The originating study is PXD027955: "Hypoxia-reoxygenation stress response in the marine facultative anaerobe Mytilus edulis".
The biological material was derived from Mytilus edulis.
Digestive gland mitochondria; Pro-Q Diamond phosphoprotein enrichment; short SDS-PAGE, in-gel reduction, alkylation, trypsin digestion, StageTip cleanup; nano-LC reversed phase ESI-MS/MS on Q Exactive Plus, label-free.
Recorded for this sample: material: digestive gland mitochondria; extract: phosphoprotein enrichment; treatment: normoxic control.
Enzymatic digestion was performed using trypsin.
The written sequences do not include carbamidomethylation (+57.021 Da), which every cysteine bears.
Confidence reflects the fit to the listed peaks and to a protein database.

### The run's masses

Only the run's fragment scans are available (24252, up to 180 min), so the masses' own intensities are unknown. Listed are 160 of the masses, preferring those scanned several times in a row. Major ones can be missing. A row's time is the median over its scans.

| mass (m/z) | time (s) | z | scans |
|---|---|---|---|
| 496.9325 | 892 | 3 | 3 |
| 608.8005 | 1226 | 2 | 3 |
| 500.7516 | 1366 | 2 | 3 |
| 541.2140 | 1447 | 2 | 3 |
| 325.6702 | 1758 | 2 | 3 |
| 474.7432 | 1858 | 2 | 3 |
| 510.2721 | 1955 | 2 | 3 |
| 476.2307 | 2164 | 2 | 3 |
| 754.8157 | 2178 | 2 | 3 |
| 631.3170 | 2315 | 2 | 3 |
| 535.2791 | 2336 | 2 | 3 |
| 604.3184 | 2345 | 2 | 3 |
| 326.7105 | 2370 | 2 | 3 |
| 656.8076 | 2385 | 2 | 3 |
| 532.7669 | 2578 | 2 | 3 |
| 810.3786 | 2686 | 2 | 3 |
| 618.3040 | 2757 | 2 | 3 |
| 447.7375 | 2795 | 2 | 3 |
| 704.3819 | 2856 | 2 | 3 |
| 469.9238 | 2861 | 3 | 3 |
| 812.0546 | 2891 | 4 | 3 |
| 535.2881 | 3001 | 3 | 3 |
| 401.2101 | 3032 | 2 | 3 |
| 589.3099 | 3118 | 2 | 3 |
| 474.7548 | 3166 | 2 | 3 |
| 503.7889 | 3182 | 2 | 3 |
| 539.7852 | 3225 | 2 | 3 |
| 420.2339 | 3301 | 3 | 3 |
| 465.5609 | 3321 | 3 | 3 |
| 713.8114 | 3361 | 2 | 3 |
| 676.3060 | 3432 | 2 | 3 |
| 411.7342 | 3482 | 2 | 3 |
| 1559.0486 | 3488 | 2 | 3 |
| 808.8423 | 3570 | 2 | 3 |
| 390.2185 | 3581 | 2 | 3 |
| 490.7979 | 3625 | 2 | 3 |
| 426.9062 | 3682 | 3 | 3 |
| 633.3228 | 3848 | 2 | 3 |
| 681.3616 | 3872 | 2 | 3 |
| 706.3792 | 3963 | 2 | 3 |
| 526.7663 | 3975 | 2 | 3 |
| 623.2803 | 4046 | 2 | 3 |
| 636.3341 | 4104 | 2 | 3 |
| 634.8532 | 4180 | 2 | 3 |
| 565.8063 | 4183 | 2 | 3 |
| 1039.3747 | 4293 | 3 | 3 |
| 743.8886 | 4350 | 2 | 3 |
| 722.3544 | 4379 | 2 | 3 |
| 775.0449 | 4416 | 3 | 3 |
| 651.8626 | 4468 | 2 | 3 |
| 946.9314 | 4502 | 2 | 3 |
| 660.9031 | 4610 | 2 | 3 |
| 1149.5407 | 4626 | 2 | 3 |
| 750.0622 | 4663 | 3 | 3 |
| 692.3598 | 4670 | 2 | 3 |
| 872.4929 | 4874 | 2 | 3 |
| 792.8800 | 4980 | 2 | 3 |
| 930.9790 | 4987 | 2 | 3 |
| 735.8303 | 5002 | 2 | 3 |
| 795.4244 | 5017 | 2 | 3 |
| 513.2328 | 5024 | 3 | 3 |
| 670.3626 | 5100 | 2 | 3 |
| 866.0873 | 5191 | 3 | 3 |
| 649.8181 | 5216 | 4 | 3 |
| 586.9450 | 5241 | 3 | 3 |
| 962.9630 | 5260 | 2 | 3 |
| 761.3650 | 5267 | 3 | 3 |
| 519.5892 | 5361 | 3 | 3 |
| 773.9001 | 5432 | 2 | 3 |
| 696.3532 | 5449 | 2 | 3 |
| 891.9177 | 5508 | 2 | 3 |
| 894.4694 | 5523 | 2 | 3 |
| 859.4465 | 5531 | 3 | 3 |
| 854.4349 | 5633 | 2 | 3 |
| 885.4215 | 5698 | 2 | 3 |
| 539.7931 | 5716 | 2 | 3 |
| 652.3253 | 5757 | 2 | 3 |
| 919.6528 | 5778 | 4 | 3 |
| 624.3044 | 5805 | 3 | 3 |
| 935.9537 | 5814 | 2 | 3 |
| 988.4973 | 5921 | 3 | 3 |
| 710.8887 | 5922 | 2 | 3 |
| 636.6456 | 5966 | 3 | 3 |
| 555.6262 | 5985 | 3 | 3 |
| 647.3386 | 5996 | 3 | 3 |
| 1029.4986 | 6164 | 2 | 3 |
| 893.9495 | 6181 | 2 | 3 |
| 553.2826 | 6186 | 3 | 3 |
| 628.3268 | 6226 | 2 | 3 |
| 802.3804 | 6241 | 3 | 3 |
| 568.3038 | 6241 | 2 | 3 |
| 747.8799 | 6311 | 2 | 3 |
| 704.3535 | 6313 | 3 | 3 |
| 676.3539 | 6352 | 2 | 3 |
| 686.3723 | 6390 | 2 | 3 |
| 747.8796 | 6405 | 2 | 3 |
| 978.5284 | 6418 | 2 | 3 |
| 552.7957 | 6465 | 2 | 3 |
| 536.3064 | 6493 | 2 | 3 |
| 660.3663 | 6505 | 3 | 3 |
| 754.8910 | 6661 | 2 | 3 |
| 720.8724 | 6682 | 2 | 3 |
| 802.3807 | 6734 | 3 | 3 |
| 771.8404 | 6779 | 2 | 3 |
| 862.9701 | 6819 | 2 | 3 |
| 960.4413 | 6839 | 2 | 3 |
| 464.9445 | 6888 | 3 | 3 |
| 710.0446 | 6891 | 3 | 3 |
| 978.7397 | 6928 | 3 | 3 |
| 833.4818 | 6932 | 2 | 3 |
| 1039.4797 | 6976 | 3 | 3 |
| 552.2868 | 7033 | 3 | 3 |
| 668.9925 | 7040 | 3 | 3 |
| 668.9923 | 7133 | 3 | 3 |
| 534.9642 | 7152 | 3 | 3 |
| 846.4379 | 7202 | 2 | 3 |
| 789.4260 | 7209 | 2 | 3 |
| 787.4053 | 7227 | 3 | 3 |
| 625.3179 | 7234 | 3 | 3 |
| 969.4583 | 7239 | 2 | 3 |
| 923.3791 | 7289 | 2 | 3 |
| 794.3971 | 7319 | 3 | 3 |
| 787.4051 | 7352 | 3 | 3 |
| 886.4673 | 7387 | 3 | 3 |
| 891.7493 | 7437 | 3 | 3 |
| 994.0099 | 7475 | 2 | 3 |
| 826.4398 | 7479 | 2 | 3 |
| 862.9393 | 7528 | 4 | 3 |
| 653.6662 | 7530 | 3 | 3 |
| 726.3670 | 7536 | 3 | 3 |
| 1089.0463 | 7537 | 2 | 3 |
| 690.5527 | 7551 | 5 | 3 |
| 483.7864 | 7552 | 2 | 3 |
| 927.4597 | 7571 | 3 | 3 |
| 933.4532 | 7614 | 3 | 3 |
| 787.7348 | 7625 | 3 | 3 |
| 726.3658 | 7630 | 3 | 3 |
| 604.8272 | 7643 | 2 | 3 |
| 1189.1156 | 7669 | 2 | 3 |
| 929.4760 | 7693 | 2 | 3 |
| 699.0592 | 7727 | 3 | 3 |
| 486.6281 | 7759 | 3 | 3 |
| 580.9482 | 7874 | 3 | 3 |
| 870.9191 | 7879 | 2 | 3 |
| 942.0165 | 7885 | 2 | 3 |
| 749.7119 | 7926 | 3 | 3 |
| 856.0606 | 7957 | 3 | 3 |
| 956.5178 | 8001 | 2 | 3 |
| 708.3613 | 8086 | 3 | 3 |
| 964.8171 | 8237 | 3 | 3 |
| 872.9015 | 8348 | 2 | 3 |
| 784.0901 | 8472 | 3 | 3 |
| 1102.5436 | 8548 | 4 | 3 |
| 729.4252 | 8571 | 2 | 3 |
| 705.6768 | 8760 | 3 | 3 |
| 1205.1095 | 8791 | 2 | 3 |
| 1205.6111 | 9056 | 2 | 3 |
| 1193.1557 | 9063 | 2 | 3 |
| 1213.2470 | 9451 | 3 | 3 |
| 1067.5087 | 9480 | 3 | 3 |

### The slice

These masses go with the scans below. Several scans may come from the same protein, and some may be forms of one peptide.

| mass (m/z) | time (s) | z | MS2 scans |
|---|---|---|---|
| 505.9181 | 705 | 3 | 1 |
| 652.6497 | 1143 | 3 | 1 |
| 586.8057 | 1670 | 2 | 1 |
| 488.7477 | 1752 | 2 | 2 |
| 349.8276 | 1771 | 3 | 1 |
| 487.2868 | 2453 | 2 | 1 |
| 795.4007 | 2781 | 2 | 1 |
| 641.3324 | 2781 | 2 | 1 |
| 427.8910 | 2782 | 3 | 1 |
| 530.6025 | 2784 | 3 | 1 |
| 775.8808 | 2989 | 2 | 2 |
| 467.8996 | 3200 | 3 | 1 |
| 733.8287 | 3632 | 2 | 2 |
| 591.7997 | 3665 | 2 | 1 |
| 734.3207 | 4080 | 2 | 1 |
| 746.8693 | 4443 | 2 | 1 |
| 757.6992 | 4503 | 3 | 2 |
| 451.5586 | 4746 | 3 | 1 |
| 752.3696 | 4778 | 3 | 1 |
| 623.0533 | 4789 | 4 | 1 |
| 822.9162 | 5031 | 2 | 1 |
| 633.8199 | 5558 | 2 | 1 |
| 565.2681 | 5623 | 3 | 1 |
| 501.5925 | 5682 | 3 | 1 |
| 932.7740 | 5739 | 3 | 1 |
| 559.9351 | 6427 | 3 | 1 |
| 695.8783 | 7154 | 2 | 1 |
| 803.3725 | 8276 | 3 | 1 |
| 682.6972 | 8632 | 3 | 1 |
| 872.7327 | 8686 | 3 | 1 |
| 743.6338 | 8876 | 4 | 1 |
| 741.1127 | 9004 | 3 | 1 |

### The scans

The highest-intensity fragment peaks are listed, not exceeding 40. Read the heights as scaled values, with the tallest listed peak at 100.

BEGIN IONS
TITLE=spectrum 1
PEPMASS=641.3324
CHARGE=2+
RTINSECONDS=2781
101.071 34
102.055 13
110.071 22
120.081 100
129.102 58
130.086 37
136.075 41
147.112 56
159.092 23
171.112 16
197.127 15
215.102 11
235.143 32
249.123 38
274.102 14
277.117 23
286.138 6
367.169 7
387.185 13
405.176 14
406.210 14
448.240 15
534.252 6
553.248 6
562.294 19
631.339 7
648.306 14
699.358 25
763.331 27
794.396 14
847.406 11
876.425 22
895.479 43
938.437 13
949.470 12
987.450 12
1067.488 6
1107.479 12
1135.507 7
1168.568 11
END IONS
Proposed peptide: IGDTPVHSAAWK (prob. 0.99)
Matched peaks: 147.112: y(1); 562.294: y(5); 699.358: y(6); 895.479: y(8); 448.240: y(8)²⁺; 1168.568: y(11); 171.112: b(2); 286.138: b(3); 387.185: b(4); 949.470: b(10); 129.102: y(1)-H2O; 130.086: y(1)-NH3; 274.102: int. GDT; 367.169: int. HSAA; 110.071: immonium H; 159.092: immonium W
Probable second peptide in the scan: FEQIDNQCVK (2+), giving 277.117: b(2); 405.176: b(3); 406.210: y(3); 648.306: y(5); 876.425: y(7)

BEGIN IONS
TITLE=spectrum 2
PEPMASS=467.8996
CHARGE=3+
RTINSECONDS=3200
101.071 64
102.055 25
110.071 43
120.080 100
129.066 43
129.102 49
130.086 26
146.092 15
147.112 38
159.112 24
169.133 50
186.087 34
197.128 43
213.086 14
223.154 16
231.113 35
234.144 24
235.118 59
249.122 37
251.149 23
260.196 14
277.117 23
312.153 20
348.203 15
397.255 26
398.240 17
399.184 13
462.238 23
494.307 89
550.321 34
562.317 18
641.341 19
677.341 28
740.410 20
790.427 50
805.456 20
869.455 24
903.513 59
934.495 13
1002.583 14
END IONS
Proposed peptide: AGQFEEVM(ox)PHIK (prob. 0.99)
Matched peaks: 147.112: y(1); 260.196: y(2); 397.255: y(3); 494.307: y(4); 641.341: y(5); 740.410: y(6); 869.455: y(7); 129.066: b(2); 129.102: y(1)-H2O; 130.086: y(1)-NH3; 805.456: y(7)-CH4SO; 934.495: y(8)-CH4SO; 101.071: a(2); 348.203: int. PHI; 102.055: immonium E; 110.071: immonium H; 120.080: immonium F

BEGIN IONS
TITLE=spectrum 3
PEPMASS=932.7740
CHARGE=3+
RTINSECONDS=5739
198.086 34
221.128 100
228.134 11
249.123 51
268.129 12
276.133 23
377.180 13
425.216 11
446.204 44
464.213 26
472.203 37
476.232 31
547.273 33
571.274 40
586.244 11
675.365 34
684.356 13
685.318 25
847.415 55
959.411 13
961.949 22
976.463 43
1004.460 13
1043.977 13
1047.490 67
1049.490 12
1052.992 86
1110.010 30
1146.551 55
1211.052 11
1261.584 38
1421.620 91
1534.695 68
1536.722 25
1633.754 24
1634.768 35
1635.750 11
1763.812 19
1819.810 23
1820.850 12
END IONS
Proposed peptide: TFQSINPSTGEVICDVAEGDKADVDK picked at isotope +1 (prob. 0.99)
Matched peaks: 476.232: y(4); 547.273: y(5); 675.365: y(6); 847.415: y(8); 1047.490: y(10); 1146.551: y(11); 1421.620: y(13); 1633.754: y(15); 1819.810: y(17); 1004.460: y(19)²⁺; 1052.992: y(20)²⁺; 1110.010: y(21)²⁺; 249.123: b(2); 377.180: b(3); 464.213: b(4); 976.463: b(9); 1261.584: b(12); 1534.695: b(14); 1043.977: y(20)-H2O²⁺; 446.204: b(4)-H2O; 221.128: a(2); 228.134: int. IN; 276.133: int. FQ; 472.203: int. PSTGE; 571.274: int. PSTGEV; 1634.768: y(15) iso1

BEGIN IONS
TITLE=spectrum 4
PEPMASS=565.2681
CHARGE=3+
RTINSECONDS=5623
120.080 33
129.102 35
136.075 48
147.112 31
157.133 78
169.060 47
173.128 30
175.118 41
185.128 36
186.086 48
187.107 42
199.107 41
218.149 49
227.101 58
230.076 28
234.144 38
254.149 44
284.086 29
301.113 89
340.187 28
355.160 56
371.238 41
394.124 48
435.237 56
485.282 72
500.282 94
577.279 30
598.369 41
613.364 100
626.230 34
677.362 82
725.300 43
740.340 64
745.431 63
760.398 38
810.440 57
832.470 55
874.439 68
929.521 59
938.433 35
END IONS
Proposed peptide: ANDVEGAVNM(ox)LELM(ox)R (prob. 0.90)
Matched peaks: 175.118: y(1); 435.237: y(3); 677.362: y(5); 938.433: y(7); 186.086: b(2); 301.113: b(3); 371.238: y(3)-CH4SO; 500.282: y(4)-CH4SO; 613.364: y(5)-CH4SO; 760.398: y(6)-CH4SO; 874.439: y(7)-CH4SO; 169.060: b(2)-NH3; 284.086: b(3)-NH3
Probable second peptide in the scan: DNGMHAVIIYDDLSK (3+), giving 147.112: y(1); 230.076: b(2); 234.144: y(2); 577.279: y(5); 626.230: b(6); 725.300: b(7); 740.340: y(6)

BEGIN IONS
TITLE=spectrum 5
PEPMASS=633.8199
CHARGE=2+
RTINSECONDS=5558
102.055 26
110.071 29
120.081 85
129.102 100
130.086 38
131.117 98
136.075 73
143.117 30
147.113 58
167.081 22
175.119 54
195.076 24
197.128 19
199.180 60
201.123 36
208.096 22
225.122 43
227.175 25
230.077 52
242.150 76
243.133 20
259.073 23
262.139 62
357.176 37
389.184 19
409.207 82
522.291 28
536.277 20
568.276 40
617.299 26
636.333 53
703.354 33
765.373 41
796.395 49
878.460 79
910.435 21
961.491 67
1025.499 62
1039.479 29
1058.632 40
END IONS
Proposed peptide: LQM(ox)LENIFDK (prob. 0.90)
Matched peaks: 147.113: y(1); 262.139: y(2); 409.207: y(3); 522.291: y(4); 636.333: y(5); 765.373: y(6); 878.460: y(7); 1025.499: y(8); 242.150: b(2); 389.184: b(3); 129.102: y(1)-H2O; 130.086: y(1)-NH3; 961.491: y(8)-CH4SO; 568.276: y(9)-H2O²⁺; 225.122: b(2)-NH3; 243.133: int. LE; 357.176: int. LEN; 102.055: immonium E; 120.081: immonium F

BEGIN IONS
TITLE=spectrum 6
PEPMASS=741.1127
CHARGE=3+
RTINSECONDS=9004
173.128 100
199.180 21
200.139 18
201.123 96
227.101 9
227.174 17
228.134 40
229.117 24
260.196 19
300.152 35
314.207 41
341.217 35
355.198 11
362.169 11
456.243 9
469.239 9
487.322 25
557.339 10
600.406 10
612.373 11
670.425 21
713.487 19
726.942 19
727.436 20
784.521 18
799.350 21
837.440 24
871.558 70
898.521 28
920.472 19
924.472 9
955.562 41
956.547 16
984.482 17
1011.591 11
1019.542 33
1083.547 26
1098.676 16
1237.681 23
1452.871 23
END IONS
Proposed peptide: SIILNLDPEKNISALLNILK (prob. 0.99)
Matched peaks: 260.196: y(2); 487.322: y(4); 600.406: y(5); 713.487: y(6); 784.521: y(7); 871.558: y(8); 1098.676: y(10); 1452.871: y(13); 726.942: y(13)²⁺; 201.123: b(2); 314.207: b(3); 1237.681: b(11); 173.128: a(2); 199.180: int. II-CO; 200.139: int. LN-CO; 227.101: int. PE; 227.174: int. II; 228.134: int. LN; 229.117: int. LD; 341.217: int. ILN; 355.198: int. PEK; 456.243: int. LNLD; 469.239: int. PEKN

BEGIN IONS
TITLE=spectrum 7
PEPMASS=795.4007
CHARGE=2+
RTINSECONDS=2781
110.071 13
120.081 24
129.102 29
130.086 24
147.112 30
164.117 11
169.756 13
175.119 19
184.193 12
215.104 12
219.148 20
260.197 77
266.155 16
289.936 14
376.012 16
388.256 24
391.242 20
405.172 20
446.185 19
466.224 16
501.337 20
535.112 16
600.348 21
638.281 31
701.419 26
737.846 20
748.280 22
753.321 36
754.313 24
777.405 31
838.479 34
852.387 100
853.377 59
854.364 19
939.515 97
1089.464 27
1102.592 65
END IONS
Proposed peptide: TGNNTYTHEALQLK (prob. 0.99)
Matched peaks: 147.112: y(1); 260.197: y(2); 388.256: y(3); 501.337: y(4); 701.419: y(6); 838.479: y(7); 939.515: y(8); 1102.592: y(9); 1089.464: b(10); 129.102: y(1)-H2O; 130.086: y(1)-NH3; 110.071: immonium H

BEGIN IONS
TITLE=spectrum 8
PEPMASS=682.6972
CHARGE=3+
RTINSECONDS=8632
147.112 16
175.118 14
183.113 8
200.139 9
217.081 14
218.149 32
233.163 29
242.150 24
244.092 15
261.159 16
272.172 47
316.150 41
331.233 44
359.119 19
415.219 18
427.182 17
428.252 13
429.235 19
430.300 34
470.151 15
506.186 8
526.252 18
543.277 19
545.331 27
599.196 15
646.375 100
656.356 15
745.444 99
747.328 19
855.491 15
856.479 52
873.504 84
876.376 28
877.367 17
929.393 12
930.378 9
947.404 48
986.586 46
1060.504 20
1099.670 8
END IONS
Proposed peptide: LFQDDQEALLQVTDVLAK (prob. 0.99)
Matched peaks: 147.112: y(1); 218.149: y(2); 331.233: y(3); 430.300: y(4); 545.331: y(5); 646.375: y(6); 745.444: y(7); 873.504: y(8); 986.586: y(9); 1099.670: y(10); 261.159: b(2); 747.328: b(6); 876.376: b(7); 947.404: b(8); 200.139: y(2)-H2O; 855.491: y(8)-H2O; 856.479: y(8)-NH3; 428.252: y(8)-H2O²⁺; 929.393: b(8)-H2O; 930.378: b(8)-NH3; 233.163: a(2); 217.081: int. TD; 242.150: int. LQ; 244.092: int. QD; 316.150: int. VTD; 359.119: int. QDD; 415.219: int. VTDV; 429.235: int. TDVL; 506.186: int. FQDD

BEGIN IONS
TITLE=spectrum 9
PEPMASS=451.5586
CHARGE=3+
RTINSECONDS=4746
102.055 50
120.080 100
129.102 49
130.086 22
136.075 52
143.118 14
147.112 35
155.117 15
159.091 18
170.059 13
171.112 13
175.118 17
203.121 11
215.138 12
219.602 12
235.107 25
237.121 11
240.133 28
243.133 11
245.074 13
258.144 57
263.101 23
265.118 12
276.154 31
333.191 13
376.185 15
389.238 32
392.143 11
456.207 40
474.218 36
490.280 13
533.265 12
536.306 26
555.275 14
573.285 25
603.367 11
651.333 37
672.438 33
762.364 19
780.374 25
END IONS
Proposed peptide: KEESVEDFLEK (prob. 0.99)
Matched peaks: 147.112: y(1); 276.154: y(2); 389.238: y(3); 536.306: y(4); 651.333: y(5); 780.374: y(6); 258.144: b(2); 474.218: b(4); 573.285: b(5); 129.102: y(1)-H2O; 130.086: y(1)-NH3; 762.364: y(6)-H2O; 240.133: b(2)-H2O; 456.207: b(4)-H2O; 555.275: b(5)-H2O; 215.138: int. LE-CO; 235.107: int. DF-CO; 243.133: int. LE; 245.074: int. ED; 263.101: int. DF; 376.185: int. DFL; 392.143: int. EDF; 102.055: immonium E; 120.080: immonium F

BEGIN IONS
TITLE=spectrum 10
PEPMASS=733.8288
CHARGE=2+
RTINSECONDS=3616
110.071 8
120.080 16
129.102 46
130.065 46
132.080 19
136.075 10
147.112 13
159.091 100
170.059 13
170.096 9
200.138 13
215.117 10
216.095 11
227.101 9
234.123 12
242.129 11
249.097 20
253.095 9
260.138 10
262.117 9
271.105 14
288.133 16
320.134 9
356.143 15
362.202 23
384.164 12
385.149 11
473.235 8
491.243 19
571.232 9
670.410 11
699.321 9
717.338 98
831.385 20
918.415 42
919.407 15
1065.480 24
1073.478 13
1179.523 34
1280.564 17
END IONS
Proposed peptide: WTNFSNPEESQK (prob. 0.99)
Matched peaks: 147.112: y(1); 362.202: y(3); 491.243: y(4); 717.338: y(6); 831.385: y(7); 918.415: y(8); 1065.480: y(9); 1179.523: y(10); 1280.564: y(11); 288.133: b(2); 129.102: y(1)-H2O; 473.235: y(4)-H2O; 699.321: y(6)-H2O; 384.164: b(3)-H2O; 385.149: b(3)-NH3; 260.138: a(2); 216.095: int. TN; 227.101: int. PE; 234.123: int. NF-CO; 262.117: int. NF; 356.143: int. PEE; 571.232: int. PEESQ; 120.080: immonium F; 159.091: immonium W

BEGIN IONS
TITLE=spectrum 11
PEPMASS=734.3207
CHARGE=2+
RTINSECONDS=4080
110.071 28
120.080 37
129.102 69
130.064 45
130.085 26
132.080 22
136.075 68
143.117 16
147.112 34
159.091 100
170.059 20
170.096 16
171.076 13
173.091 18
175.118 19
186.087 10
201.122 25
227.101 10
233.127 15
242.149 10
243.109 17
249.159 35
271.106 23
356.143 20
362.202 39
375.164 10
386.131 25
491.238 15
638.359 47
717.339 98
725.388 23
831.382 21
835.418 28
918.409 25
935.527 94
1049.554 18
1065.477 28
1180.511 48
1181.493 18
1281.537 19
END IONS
Compared with scan 10, the neutral mass is about 0.98 Da heavier. The peaks in common include scan 10's y(1), y(3), y(4), y(6), y(7), y(8) and y(9). Shifted by that mass: scan 10's y(10) to 1180.511, y(11) to 1281.537.
Proposed peptide: WTN(deam)FSNPEESQK (prob. 0.99)
Matched peaks: 147.112: y(1); 362.202: y(3); 491.238: y(4); 717.339: y(6); 831.382: y(7); 918.409: y(8); 1065.477: y(9); 1180.511: y(10); 1281.537: y(11); 129.102: y(1)-H2O; 130.085: y(1)-NH3; 386.131: b(3)-NH3; 375.164: a(3); 227.101: int. PE; 356.143: int. PEE; 120.080: immonium F; 159.091: immonium W

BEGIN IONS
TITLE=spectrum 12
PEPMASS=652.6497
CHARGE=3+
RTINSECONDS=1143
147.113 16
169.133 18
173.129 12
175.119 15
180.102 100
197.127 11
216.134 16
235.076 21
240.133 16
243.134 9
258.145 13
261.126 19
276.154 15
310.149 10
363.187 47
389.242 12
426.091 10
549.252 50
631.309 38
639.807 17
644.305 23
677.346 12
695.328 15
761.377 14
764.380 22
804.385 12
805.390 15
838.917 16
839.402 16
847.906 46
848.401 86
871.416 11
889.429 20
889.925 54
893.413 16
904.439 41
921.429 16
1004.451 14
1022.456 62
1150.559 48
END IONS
Proposed peptide: none found

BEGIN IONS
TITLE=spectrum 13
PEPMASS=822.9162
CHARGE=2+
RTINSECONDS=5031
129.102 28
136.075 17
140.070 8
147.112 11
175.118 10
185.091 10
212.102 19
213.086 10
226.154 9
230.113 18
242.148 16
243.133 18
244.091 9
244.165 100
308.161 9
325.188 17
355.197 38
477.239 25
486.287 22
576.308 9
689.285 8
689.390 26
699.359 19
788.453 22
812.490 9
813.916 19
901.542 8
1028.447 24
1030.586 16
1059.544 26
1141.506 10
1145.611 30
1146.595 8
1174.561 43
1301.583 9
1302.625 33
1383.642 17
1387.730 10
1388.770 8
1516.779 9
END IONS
Proposed peptide: QTLQDSCVNILEPK (prob. 0.99)
Matched peaks: 147.112: y(1); 244.165: y(2); 486.287: y(4); 812.490: y(7); 1059.544: y(9); 1174.561: y(10); 1302.625: y(11); 1516.779: y(13); 230.113: b(2); 129.102: y(1)-H2O; 226.154: y(2)-H2O; 355.197: y(3)-H2O; 699.359: y(12)-H2O²⁺; 212.102: b(2)-H2O; 213.086: b(2)-NH3; 325.188: b(3)-H2O; 1028.447: b(9)-H2O; 1383.642: b(12)-H2O; 813.916: parent-H2O²⁺; 242.148: int. LQ; 243.133: int. LE; 244.091: int. QD

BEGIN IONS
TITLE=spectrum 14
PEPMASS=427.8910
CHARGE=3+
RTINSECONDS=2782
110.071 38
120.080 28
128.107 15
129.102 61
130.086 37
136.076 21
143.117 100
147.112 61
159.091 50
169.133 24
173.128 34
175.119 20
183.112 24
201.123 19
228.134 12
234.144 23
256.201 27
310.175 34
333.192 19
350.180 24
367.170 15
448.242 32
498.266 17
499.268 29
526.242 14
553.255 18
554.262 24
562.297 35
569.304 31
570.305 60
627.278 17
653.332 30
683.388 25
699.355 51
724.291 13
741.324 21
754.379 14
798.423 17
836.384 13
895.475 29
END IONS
The same neutral mass as scan 1, in a different charge state and at about the same time. Recurring here: scan 1's y(1), y(5), y(6), y(8) and y(8)²⁺.
Proposed peptide: IGDTPVHSAAWK (prob. 0.99)
Matched peaks: 147.112: y(1); 333.192: y(2); 562.297: y(5); 699.355: y(6); 350.180: y(6)²⁺; 798.423: y(7); 895.475: y(8); 448.242: y(8)²⁺; 129.102: y(1)-H2O; 130.086: y(1)-NH3; 143.117: a(2); 367.170: int. HSAA; 110.071: immonium H; 159.091: immonium W

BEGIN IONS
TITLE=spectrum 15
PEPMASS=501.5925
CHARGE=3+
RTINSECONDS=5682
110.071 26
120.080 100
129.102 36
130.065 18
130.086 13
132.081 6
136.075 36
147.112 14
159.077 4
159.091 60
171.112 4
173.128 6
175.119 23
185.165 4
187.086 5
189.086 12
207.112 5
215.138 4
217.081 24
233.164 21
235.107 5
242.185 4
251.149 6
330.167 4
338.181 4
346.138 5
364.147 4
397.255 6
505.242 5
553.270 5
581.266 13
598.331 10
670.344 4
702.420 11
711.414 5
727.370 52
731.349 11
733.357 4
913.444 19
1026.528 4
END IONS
Proposed peptide: LFSELWGGESHLK (prob. 0.99)
Matched peaks: 147.112: y(1); 397.255: y(3); 670.344: y(6); 727.370: y(7); 913.444: y(8); 1026.528: y(9); 129.102: y(1)-H2O; 130.086: y(1)-NH3; 242.185: y(2)-H2O; 233.164: a(2); 189.086: int. SE-CO; 207.112: int. FS-CO; 217.081: int. SE; 235.107: int. FS; 251.149: int. HL; 330.167: int. SEL; 338.181: int. SHL; 346.138: int. FSE-H2O; 364.147: int. FSE; 110.071: immonium H; 120.080: immonium F; 159.091: immonium W

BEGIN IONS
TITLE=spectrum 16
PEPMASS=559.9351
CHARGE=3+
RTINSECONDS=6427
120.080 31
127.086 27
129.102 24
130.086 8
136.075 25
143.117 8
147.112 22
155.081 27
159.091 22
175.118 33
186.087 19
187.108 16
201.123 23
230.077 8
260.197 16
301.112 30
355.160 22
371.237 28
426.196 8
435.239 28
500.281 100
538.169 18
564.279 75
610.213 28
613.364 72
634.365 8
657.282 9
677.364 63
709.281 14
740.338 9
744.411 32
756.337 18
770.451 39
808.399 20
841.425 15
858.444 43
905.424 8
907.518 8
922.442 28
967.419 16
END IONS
Compared with scan 4, this peptide measures about 16.00 Da lighter. Shared peaks include that scan's b(2), b(3), y(1), y(3) and y(5). Moved by the same mass: that scan's y(7) to 922.442.
Proposed peptide: ANDVEGAVNMLELM(ox)R (prob. 0.99)
Matched peaks: 175.118: y(1); 435.239: y(3); 564.279: y(4); 677.364: y(5); 808.399: y(6); 922.442: y(7); 186.087: b(2); 301.112: b(3); 657.282: b(7); 756.337: b(8); 371.237: y(3)-CH4SO; 500.281: y(4)-CH4SO; 613.364: y(5)-CH4SO; 858.444: y(7)-CH4SO; 905.424: y(7)-NH3

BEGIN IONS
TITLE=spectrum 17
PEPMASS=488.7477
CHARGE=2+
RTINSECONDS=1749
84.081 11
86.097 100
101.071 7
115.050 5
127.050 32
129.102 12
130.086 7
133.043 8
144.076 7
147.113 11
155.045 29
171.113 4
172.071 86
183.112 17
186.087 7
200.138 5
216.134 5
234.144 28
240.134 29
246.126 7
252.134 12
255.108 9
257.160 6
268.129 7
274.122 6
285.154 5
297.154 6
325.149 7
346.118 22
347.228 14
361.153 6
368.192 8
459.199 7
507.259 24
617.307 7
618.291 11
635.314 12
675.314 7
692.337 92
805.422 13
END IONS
Proposed peptide: GNIGQCLSK (prob. 0.99)
Matched peaks: 147.113: y(1); 234.144: y(2); 347.228: y(3); 507.259: y(4); 635.314: y(5); 692.337: y(6); 805.422: y(7); 172.071: b(2); 285.154: b(3); 129.102: y(1)-H2O; 130.086: y(1)-NH3; 216.134: y(2)-H2O; 617.307: y(5)-H2O; 618.291: y(5)-NH3; 675.314: y(6)-NH3; 155.045: b(2)-NH3; 268.129: b(3)-NH3; 325.149: b(4)-NH3; 144.076: a(2); 257.160: a(3); 171.113: int. IG; 186.087: int. GQ; 246.126: int. CL-CO; 274.122: int. CL; 346.118: int. GQC; 361.153: int. CLS; 459.199: int. IGQC; 84.081: immonium K-NH3; 86.097: immonium L/I; 101.071: immonium Q; 133.043: immonium C(cam)

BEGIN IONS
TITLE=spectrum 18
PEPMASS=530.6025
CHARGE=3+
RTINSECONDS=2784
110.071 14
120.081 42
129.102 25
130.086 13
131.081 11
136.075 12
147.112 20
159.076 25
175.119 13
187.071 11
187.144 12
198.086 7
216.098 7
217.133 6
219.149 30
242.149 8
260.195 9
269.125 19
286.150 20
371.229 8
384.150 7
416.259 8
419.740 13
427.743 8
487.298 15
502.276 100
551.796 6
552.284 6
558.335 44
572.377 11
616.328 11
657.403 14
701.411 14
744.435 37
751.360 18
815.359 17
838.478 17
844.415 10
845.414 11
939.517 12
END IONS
Same neutral mass as scan 7, in a different charge state and at about the same time. The peaks in common include that scan's y(1), y(2), y(6), y(7) and y(8).
Proposed peptide: TGNNTYTHEALQLK (prob. 0.99)
Matched peaks: 147.112: y(1); 260.195: y(2); 572.377: y(5); 701.411: y(6); 838.478: y(7); 419.740: y(7)²⁺; 939.517: y(8); 551.796: y(9)²⁺; 159.076: b(2); 129.102: y(1)-H2O; 130.086: y(1)-NH3; 371.229: y(3)-NH3; 131.081: a(2); 110.071: immonium H; 136.075: immonium Y
Probable second peptide in the scan: DAQSVAALQR (2+), giving 175.119: y(1); 187.071: b(2); 416.259: y(3); 487.298: y(4); 558.335: y(5); 657.403: y(6); 744.435: y(7)

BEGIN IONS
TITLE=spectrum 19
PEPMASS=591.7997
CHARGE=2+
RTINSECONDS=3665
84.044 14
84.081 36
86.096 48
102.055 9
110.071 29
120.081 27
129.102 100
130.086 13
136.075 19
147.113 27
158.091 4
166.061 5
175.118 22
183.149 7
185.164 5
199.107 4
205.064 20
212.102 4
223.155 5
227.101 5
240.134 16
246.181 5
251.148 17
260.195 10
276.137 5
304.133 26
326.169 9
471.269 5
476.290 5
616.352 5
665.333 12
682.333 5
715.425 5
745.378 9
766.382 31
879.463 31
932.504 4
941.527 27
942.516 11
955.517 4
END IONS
Proposed peptide: M(ox)GVITGFGAGTR (prob. 0.90)
Matched peaks: 175.118: y(1); 665.333: y(7); 766.382: y(8); 879.463: y(9); 205.064: b(2); 304.133: b(3); 158.091: y(1)-NH3; 240.134: b(3)-CH4SO; 276.137: a(3); 86.096: immonium L/I; 120.081: immonium F

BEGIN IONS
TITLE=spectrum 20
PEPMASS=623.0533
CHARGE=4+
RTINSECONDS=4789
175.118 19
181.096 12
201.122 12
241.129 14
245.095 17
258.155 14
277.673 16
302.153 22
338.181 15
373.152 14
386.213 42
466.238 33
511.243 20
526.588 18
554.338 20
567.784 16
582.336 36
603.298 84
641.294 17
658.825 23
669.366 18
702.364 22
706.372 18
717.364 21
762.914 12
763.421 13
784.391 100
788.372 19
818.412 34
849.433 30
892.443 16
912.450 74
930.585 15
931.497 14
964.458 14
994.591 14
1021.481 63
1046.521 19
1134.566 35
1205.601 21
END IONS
Proposed peptide: TRQPVSDQPM(ox)QALGDFVHQYR (prob. 0.99)
Matched peaks: 175.118: y(1); 338.181: y(2); 466.238: y(3); 603.298: y(4); 302.153: y(4)²⁺; 702.364: y(5); 849.433: y(6); 964.458: y(7); 1021.481: y(8); 511.243: y(8)²⁺; 1134.566: y(9); 567.784: y(9)²⁺; 1205.601: y(10); 526.588: y(13)³⁺; 258.155: b(2); 386.213: b(3); 582.336: b(5); 669.366: b(6); 784.391: b(7); 912.450: b(8); 658.825: y(11)-NH3²⁺; 241.129: b(2)-NH3; 554.338: a(5); 245.095: int. PM(ox); 373.152: int. QPM(ox)

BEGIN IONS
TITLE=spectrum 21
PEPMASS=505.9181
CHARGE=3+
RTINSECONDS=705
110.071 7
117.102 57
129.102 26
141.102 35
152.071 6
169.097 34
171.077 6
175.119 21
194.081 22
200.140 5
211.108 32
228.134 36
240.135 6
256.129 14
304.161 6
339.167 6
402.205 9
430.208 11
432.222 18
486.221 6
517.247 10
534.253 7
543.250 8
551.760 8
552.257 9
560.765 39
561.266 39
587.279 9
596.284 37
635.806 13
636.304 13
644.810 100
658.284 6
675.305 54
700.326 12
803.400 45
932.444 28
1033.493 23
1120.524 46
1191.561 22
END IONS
Proposed peptide: VQPASTEKNEQER (prob. 0.99)
Matched peaks: 175.119: y(1); 304.161: y(2); 432.222: y(3); 561.266: y(4); 675.305: y(5); 803.400: y(6); 402.205: y(6)²⁺; 932.444: y(7); 1033.493: y(8); 517.247: y(8)²⁺; 1120.524: y(9); 560.765: y(9)²⁺; 1191.561: y(10); 596.284: y(10)²⁺; 644.810: y(11)²⁺; 430.208: y(11)³⁺; 228.134: b(2); 543.250: y(4)-H2O; 658.284: y(5)-NH3; 551.760: y(9)-H2O²⁺; 552.257: y(9)-NH3²⁺; 587.279: y(10)-H2O²⁺; 635.806: y(11)-H2O²⁺; 700.326: y(12)-NH3²⁺; 211.108: b(2)-NH3; 534.253: b(10)-NH3²⁺; 200.140: a(2); 141.102: int. PA-CO; 169.097: int. PA; 256.129: int. PAS; 486.221: int. PASTE; 636.304: y(11)-H2O²⁺ iso1

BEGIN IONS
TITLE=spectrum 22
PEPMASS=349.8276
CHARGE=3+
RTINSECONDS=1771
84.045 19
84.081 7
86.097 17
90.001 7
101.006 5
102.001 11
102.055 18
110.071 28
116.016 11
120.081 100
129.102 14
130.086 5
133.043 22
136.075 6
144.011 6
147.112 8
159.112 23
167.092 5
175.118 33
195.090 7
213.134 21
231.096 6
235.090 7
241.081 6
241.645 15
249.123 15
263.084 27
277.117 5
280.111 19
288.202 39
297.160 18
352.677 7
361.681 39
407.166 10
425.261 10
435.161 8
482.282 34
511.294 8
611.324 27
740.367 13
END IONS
Proposed peptide: CFEEGHIR (prob. 0.99)
Matched peaks: 175.118: y(1); 288.202: y(2); 425.261: y(3); 213.134: y(3)²⁺; 482.282: y(4); 241.645: y(4)²⁺; 611.324: y(5); 740.367: y(6); 297.160: y(5)-H2O²⁺; 361.681: y(6)-H2O²⁺; 133.043: a(1); 280.111: a(2); 249.123: int. FE-CO; 277.117: int. FE; 84.045: immonium E-H2O; 86.097: immonium L/I; 102.055: immonium E; 110.071: immonium H; 120.081: immonium F

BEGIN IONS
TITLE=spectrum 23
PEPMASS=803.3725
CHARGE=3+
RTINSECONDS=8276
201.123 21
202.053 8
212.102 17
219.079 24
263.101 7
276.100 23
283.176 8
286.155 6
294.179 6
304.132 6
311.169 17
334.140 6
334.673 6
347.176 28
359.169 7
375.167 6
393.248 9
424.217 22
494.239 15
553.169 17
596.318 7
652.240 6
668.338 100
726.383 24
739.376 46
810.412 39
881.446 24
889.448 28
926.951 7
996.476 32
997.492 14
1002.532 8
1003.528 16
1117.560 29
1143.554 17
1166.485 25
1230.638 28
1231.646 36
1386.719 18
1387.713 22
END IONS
Proposed peptide: AGTVWVNCYDVFDAAAPFGGYK (prob. 0.90)
Matched peaks: 424.217: y(4); 668.338: y(6); 334.673: y(6)²⁺; 739.376: y(7); 810.412: y(8); 881.446: y(9); 996.476: y(10); 1143.554: y(11); 1166.485: b(10); 212.102: b(3)-H2O; 311.169: b(4)-H2O; 596.318: b(6)-H2O; 201.123: int. TV; 263.101: int. FD; 286.155: int. VW; 334.140: int. FDA; 359.169: int. PFGG; 553.169: int. NCYD

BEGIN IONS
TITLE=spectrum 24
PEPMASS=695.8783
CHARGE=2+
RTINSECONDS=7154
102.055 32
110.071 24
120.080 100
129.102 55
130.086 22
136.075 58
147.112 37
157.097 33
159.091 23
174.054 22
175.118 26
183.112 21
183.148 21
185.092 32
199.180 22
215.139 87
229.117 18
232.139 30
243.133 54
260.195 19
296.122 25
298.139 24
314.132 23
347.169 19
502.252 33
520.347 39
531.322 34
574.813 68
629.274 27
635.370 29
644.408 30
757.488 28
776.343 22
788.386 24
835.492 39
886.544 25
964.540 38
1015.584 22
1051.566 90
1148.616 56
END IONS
Proposed peptide: LEPSESIDFLLK (prob. 0.99)
Matched peaks: 147.112: y(1); 260.195: y(2); 520.347: y(4); 635.370: y(5); 835.492: y(7); 964.540: y(8); 1051.566: y(9); 1148.616: y(10); 574.813: y(10)²⁺; 243.133: b(2); 129.102: y(1)-H2O; 130.086: y(1)-NH3; 215.139: a(2); 157.097: int. PS-CO; 185.092: int. PS; 229.117: int. ID; 296.122: int. EPS-H2O; 314.132: int. EPS; 629.274: int. PSESID; 102.055: immonium E; 120.080: immonium F

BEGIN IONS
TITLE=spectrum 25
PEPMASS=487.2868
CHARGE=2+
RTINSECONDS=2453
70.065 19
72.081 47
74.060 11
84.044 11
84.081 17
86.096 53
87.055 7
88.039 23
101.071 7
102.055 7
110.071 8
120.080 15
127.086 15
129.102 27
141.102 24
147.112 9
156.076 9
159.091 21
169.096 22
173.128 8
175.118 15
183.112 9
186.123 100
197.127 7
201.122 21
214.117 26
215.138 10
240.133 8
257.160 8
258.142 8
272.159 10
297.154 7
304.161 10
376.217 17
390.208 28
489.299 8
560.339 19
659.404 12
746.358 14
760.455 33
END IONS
Proposed peptide: NVTVALTQK (prob. 0.99)
Matched peaks: 147.112: y(1); 376.217: y(3); 489.299: y(4); 560.339: y(5); 659.404: y(6); 760.455: y(7); 214.117: b(2); 129.102: y(1)-H2O; 257.160: y(2)-H2O; 258.142: y(2)-NH3; 272.159: y(5)-NH3²⁺; 297.154: b(3)-H2O; 87.055: a(1); 186.123: a(2); 173.128: int. VT-CO; 183.112: int. VT-H2O; 197.127: int. LT-H2O; 201.122: int. VT; 215.138: int. LT; 72.081: immonium V; 74.060: immonium T; 84.044: immonium Q-NH3; 84.081: immonium K-NH3; 86.096: immonium L/I; 101.071: immonium Q

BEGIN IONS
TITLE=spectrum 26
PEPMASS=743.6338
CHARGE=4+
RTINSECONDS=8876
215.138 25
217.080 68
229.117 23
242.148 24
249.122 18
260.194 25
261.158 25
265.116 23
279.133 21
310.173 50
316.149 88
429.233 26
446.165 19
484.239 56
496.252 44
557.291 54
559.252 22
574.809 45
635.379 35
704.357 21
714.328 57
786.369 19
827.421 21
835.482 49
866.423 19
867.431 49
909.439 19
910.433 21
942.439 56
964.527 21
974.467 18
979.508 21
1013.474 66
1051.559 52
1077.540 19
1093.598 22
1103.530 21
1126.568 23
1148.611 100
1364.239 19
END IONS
Proposed peptide: TDVLQFLAESM(ox)AEKLEPSESIDFLLK picked at isotope +2 (prob. 0.90)
Matched peaks: 260.194: y(2); 635.379: y(5); 835.482: y(7); 964.527: y(8); 1051.559: y(9); 1148.611: y(10); 574.809: y(10)²⁺; 217.080: b(2); 316.149: b(3); 429.233: b(4); 557.291: b(5); 704.357: b(6); 229.117: int. ID; 242.148: int. LQ; 261.158: int. FL

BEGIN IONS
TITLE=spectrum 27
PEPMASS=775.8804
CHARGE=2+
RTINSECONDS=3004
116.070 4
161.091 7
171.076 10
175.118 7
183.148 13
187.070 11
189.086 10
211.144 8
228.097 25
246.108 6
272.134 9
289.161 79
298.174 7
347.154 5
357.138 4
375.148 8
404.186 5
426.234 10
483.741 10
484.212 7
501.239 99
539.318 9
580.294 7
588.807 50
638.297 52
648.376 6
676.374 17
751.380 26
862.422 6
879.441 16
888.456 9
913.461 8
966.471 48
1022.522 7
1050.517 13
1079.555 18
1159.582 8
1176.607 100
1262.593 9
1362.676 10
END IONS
Proposed peptide: STGEPLSQLHPDNR (prob. 0.99)
Matched peaks: 175.118: y(1); 289.161: y(2); 404.186: y(3); 501.239: y(4); 638.297: y(5); 751.380: y(6); 879.441: y(7); 966.471: y(8); 483.741: y(8)²⁺; 1079.555: y(9); 1176.607: y(10); 588.807: y(10)²⁺; 1362.676: y(12); 189.086: b(2); 246.108: b(3); 375.148: b(4); 913.461: b(9); 1050.517: b(10); 1262.593: b(12); 272.134: y(2)-NH3; 484.212: y(4)-NH3; 1159.582: y(10)-NH3; 580.294: y(10)-NH3²⁺; 171.076: b(2)-H2O; 228.097: b(3)-H2O; 357.138: b(4)-H2O; 161.091: a(2); 347.154: a(4); 1022.522: a(10); 183.148: int. PL-CO; 187.070: int. GE; 211.144: int. PL; 298.174: int. PLS; 426.234: int. PLSQ; 539.318: int. PLSQL; 676.374: int. PLSQLH

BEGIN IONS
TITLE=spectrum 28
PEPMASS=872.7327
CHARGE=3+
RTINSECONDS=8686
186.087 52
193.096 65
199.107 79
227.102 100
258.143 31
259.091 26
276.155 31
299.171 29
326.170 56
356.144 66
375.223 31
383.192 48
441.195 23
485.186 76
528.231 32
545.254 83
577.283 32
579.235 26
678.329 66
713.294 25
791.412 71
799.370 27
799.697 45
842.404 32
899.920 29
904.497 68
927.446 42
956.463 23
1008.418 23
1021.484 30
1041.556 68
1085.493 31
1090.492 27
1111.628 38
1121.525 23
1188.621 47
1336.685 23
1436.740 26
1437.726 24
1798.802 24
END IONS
Proposed peptide: GYPEEEIDSCTFFHLLTSDVEK (prob. 0.99)
Matched peaks: 276.155: y(2); 375.223: y(3); 577.283: y(5); 678.329: y(6); 791.412: y(7); 904.497: y(8); 1041.556: y(9); 1188.621: y(10); 1436.740: y(12); 842.404: y(14)²⁺; 899.920: y(15)²⁺; 956.463: y(16)²⁺; 1085.493: y(18)²⁺; 799.370: y(20)³⁺; 258.143: y(2)-H2O; 193.096: a(2); 356.144: int. PEE; 485.186: int. PEEE; 713.294: int. PEEEID; 799.697: y(20)³⁺ iso1

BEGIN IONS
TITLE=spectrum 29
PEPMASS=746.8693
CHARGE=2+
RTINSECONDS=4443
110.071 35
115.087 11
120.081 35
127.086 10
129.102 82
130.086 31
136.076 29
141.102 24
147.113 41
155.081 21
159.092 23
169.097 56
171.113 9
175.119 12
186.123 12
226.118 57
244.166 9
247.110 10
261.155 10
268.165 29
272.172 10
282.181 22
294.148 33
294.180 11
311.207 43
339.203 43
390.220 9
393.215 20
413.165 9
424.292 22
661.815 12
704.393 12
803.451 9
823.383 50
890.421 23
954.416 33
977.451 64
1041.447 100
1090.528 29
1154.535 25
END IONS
Proposed peptide: LGPALSMGNCVVM(ox)K (prob. 0.99)
Matched peaks: 147.113: y(1); 294.148: y(2); 393.215: y(3); 823.383: y(7); 954.416: y(8); 1041.447: y(9); 1154.535: y(10); 661.815: y(12)²⁺; 171.113: b(2); 268.165: b(3); 339.203: b(4); 129.102: y(1)-H2O; 130.086: y(1)-NH3; 890.421: y(8)-CH4SO; 977.451: y(9)-CH4SO; 311.207: a(4); 226.118: int. GPA; 282.181: int. PAL

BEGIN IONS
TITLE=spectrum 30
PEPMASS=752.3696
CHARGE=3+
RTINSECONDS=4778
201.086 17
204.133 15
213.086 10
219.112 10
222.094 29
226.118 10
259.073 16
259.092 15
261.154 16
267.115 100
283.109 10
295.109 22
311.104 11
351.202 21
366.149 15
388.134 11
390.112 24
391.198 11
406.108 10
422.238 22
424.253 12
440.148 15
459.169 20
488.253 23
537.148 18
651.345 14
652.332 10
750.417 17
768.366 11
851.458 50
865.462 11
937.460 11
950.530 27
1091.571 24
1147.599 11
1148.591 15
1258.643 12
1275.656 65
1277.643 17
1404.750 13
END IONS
Proposed peptide: MYAEEEVKPSPETINYLNK (prob. 0.90)
Matched peaks: 261.154: y(2); 651.345: y(5); 865.462: y(7); 1091.571: y(9); 1275.656: y(11); 295.109: b(2); 366.149: b(3); 1258.643: y(11)-NH3; 267.115: a(2); 388.134: int. EEE; 391.198: int. INY; 459.169: int. AEEE
Probable second peptide in the scan: EM(ox)MM(ox)VTSGAIAFGK (2+), giving 204.133: y(2); 351.202: y(3); 422.238: y(4); 750.417: y(8); 851.458: y(9); 950.530: y(10)

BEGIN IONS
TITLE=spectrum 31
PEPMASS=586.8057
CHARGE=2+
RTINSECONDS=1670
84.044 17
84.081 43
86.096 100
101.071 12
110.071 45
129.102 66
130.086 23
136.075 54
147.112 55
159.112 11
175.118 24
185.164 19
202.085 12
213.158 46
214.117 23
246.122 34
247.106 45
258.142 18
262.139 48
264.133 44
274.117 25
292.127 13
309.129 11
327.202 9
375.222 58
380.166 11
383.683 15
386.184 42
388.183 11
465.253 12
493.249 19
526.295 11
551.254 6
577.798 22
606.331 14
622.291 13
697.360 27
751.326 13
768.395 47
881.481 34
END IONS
Proposed peptide: QYLAGNHLEK (prob. 0.99)
Matched peaks: 147.112: y(1); 526.295: y(4); 697.360: y(6); 768.395: y(7); 881.481: y(8); 292.127: b(2); 129.102: y(1)-H2O; 130.086: y(1)-NH3; 258.142: y(2)-H2O; 274.117: b(2)-H2O; 388.183: b(3)-NH3; 383.683: b(7)-H2O²⁺; 101.071: a(1); 264.133: a(2); 577.798: parent-H2O²⁺; 309.129: int. GNH; 380.166: int. AGNH; 84.044: immonium E-H2O; 84.081: immonium K-NH3; 86.096: immonium L/I; 110.071: immonium H; 136.075: immonium Y

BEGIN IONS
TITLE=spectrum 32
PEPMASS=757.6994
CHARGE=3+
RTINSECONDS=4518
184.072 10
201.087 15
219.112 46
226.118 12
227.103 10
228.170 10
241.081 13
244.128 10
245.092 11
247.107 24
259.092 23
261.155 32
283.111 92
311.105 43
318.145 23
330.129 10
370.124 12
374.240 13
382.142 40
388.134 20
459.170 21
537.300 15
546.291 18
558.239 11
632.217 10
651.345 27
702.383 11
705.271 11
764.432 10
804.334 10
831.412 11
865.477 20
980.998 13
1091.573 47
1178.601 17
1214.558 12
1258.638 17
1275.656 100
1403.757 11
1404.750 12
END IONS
Compared with scan 30, the neutral mass is about 15.99 Da heavier. The peaks in common include scan 30's y(2), y(5), y(7), y(9) and y(11). Moved by the same mass: that scan's b(2) to 311.105, b(3) to 382.142.
Proposed peptide: M(ox)YAEEEVKPSPETINYLNK (prob. 0.99)
Matched peaks: 261.155: y(2); 374.240: y(3); 537.300: y(4); 651.345: y(5); 764.432: y(6); 865.477: y(7); 1091.573: y(9); 546.291: y(9)²⁺; 1178.601: y(10); 1275.656: y(11); 1403.757: y(12); 702.383: y(12)²⁺; 980.998: y(17)²⁺; 311.105: b(2); 382.142: b(3); 244.128: y(2)-NH3; 1258.638: y(11)-NH3; 247.107: b(2)-CH4SO; 318.145: b(3)-CH4SO; 705.271: b(6)-CH4SO; 283.111: a(2); 201.087: int. AE; 227.103: int. PE; 228.170: int. VK; 241.081: int. EE-H2O; 259.092: int. EE; 330.129: int. AEE; 370.124: int. EEE-H2O; 388.134: int. EEE; 459.170: int. AEEE; 1404.750: y(12) iso1

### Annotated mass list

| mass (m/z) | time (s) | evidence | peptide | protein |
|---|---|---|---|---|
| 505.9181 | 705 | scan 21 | VQPASTEKNEQER | LRPPRC (A0A8S3TNW7) |
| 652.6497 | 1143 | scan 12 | not assigned | - |
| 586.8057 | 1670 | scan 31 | QYLAGNHLEK | Steroid 21-hydroxylase (A0A8S3THV2) |
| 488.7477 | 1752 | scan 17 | GNIGQCLSK | LRPPRC (A0A8S3TNW7) |
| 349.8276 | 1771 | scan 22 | CFEEGHIR | LRPPRC (A0A8S3TNW7) |
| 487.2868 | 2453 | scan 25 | NVTVALTQK | aldehyde dehydrogenase (NAD(+)) (A0A8S3T4E0) |
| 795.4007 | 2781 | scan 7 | TGNNTYTHEALQLK | SRPR (A0A8S3TVZ5) |
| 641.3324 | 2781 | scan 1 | IGDTPVHSAAWK | Osteoclast-stimulating factor 1 (A0A8S3TJ56) |
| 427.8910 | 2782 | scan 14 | IGDTPVHSAAWK | Osteoclast-stimulating factor 1 (A0A8S3TJ56) |
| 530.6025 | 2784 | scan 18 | TGNNTYTHEALQLK | SRPR (A0A8S3TVZ5) |
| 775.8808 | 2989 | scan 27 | STGEPLSQLHPDNR | LRPPRC (A0A8S3TNW7) |
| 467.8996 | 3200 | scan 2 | AGQFEEVM(ox)PHIK | LRPPRC (A0A8S3TNW7) |
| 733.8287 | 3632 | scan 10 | WTNFSNPEESQK | LRPPRC (A0A8S3TNW7) |
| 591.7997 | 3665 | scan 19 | M(ox)GVITGFGAGTR | Ethylmalonyl-CoA decarboxylase (A0A8S3QHA6) |
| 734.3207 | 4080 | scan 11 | WTN(deam)FSNPEESQK | LRPPRC (A0A8S3TNW7) |
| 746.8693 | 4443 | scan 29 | LGPALSMGNCVVM(ox)K | aldehyde dehydrogenase (NAD(+)) (A0A8S3T4E0) |
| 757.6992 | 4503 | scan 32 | M(ox)YAEEEVKPSPETINYLNK | LRPPRC (A0A8S3TNW7) |
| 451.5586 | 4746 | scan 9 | KEESVEDFLEK | a variant or close relative of LRPPRC (A0A8S3TNW7) |
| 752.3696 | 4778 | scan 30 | MYAEEEVKPSPETINYLNK | LRPPRC (A0A8S3TNW7) |
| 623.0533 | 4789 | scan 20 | TRQPVSDQPM(ox)QALGDFVHQYR | LRPPRC (A0A8S3TNW7) |
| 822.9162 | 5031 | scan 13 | QTLQDSCVNILEPK | SRPR (A0A8S3TVZ5) |
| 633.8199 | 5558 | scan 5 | LQM(ox)LENIFDK | LRPPRC (A0A8S3TNW7) |
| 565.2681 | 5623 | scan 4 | ANDVEGAVNM(ox)LELM(ox)R | LRPPRC (A0A8S3TNW7) |
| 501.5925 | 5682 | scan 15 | LFSELWGGESHLK | Ethylmalonyl-CoA decarboxylase (A0A8S3QHA6) |
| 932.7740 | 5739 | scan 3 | TFQSINPSTGEVICDVAEGDKADVDK picked at isotope +1 | aldehyde dehydrogenase (NAD(+)) (A0A8S3T4E0) |
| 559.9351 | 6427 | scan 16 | ANDVEGAVNMLELM(ox)R | LRPPRC (A0A8S3TNW7) |
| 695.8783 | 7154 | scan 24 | LEPSESIDFLLK | LRPPRC (A0A8S3TNW7) |
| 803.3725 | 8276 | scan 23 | AGTVWVNCYDVFDAAAPFGGYK | aldehyde dehydrogenase (NAD(+)) (A0A8S3T4E0) |
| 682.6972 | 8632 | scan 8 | LFQDDQEALLQVTDVLAK | LRPPRC (A0A8S3TNW7) |
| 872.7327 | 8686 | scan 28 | GYPEEEIDSCTFFHLLTSDVEK | LRPPRC (A0A8S3TNW7) |
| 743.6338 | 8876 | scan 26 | TDVLQFLAESM(ox)AEKLEPSESIDFLLK picked at isotope +2 | LRPPRC (A0A8S3TNW7) |
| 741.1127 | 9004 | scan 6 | SIILNLDPEKNISALLNILK | LRPPRC (A0A8S3TNW7) |

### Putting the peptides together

- Scans 2, 4, 5, 6, 8, 9, 10, 11, 16, 17, 20, 21, 22, 24, 26, 27, 28, 30 and 32: 16 peptides of LRPPRC (MEDL_48051, A0A8S3TNW7) or of its close relatives.
- Scans 3, 23, 25 and 29: 4 peptides of aldehyde dehydrogenase (NAD(+)) (MEDL_37064, A0A8S3T4E0). These scans cover residues 56-81, 199-212, 468-489 and 510-518 of its 520 residues.
- Scans 7, 13 and 18: 2 peptides of SRPR (MEDL_50233, A0A8S3TVZ5). These scans cover residues 42-55 and 347-360 of its 596 residues.
- Scans 15 and 19: 2 peptides of Ethylmalonyl-CoA decarboxylase (MEDL_9186, A0A8S3QHA6). These scans cover residues 56-67 and 152-164 of its 172 residues.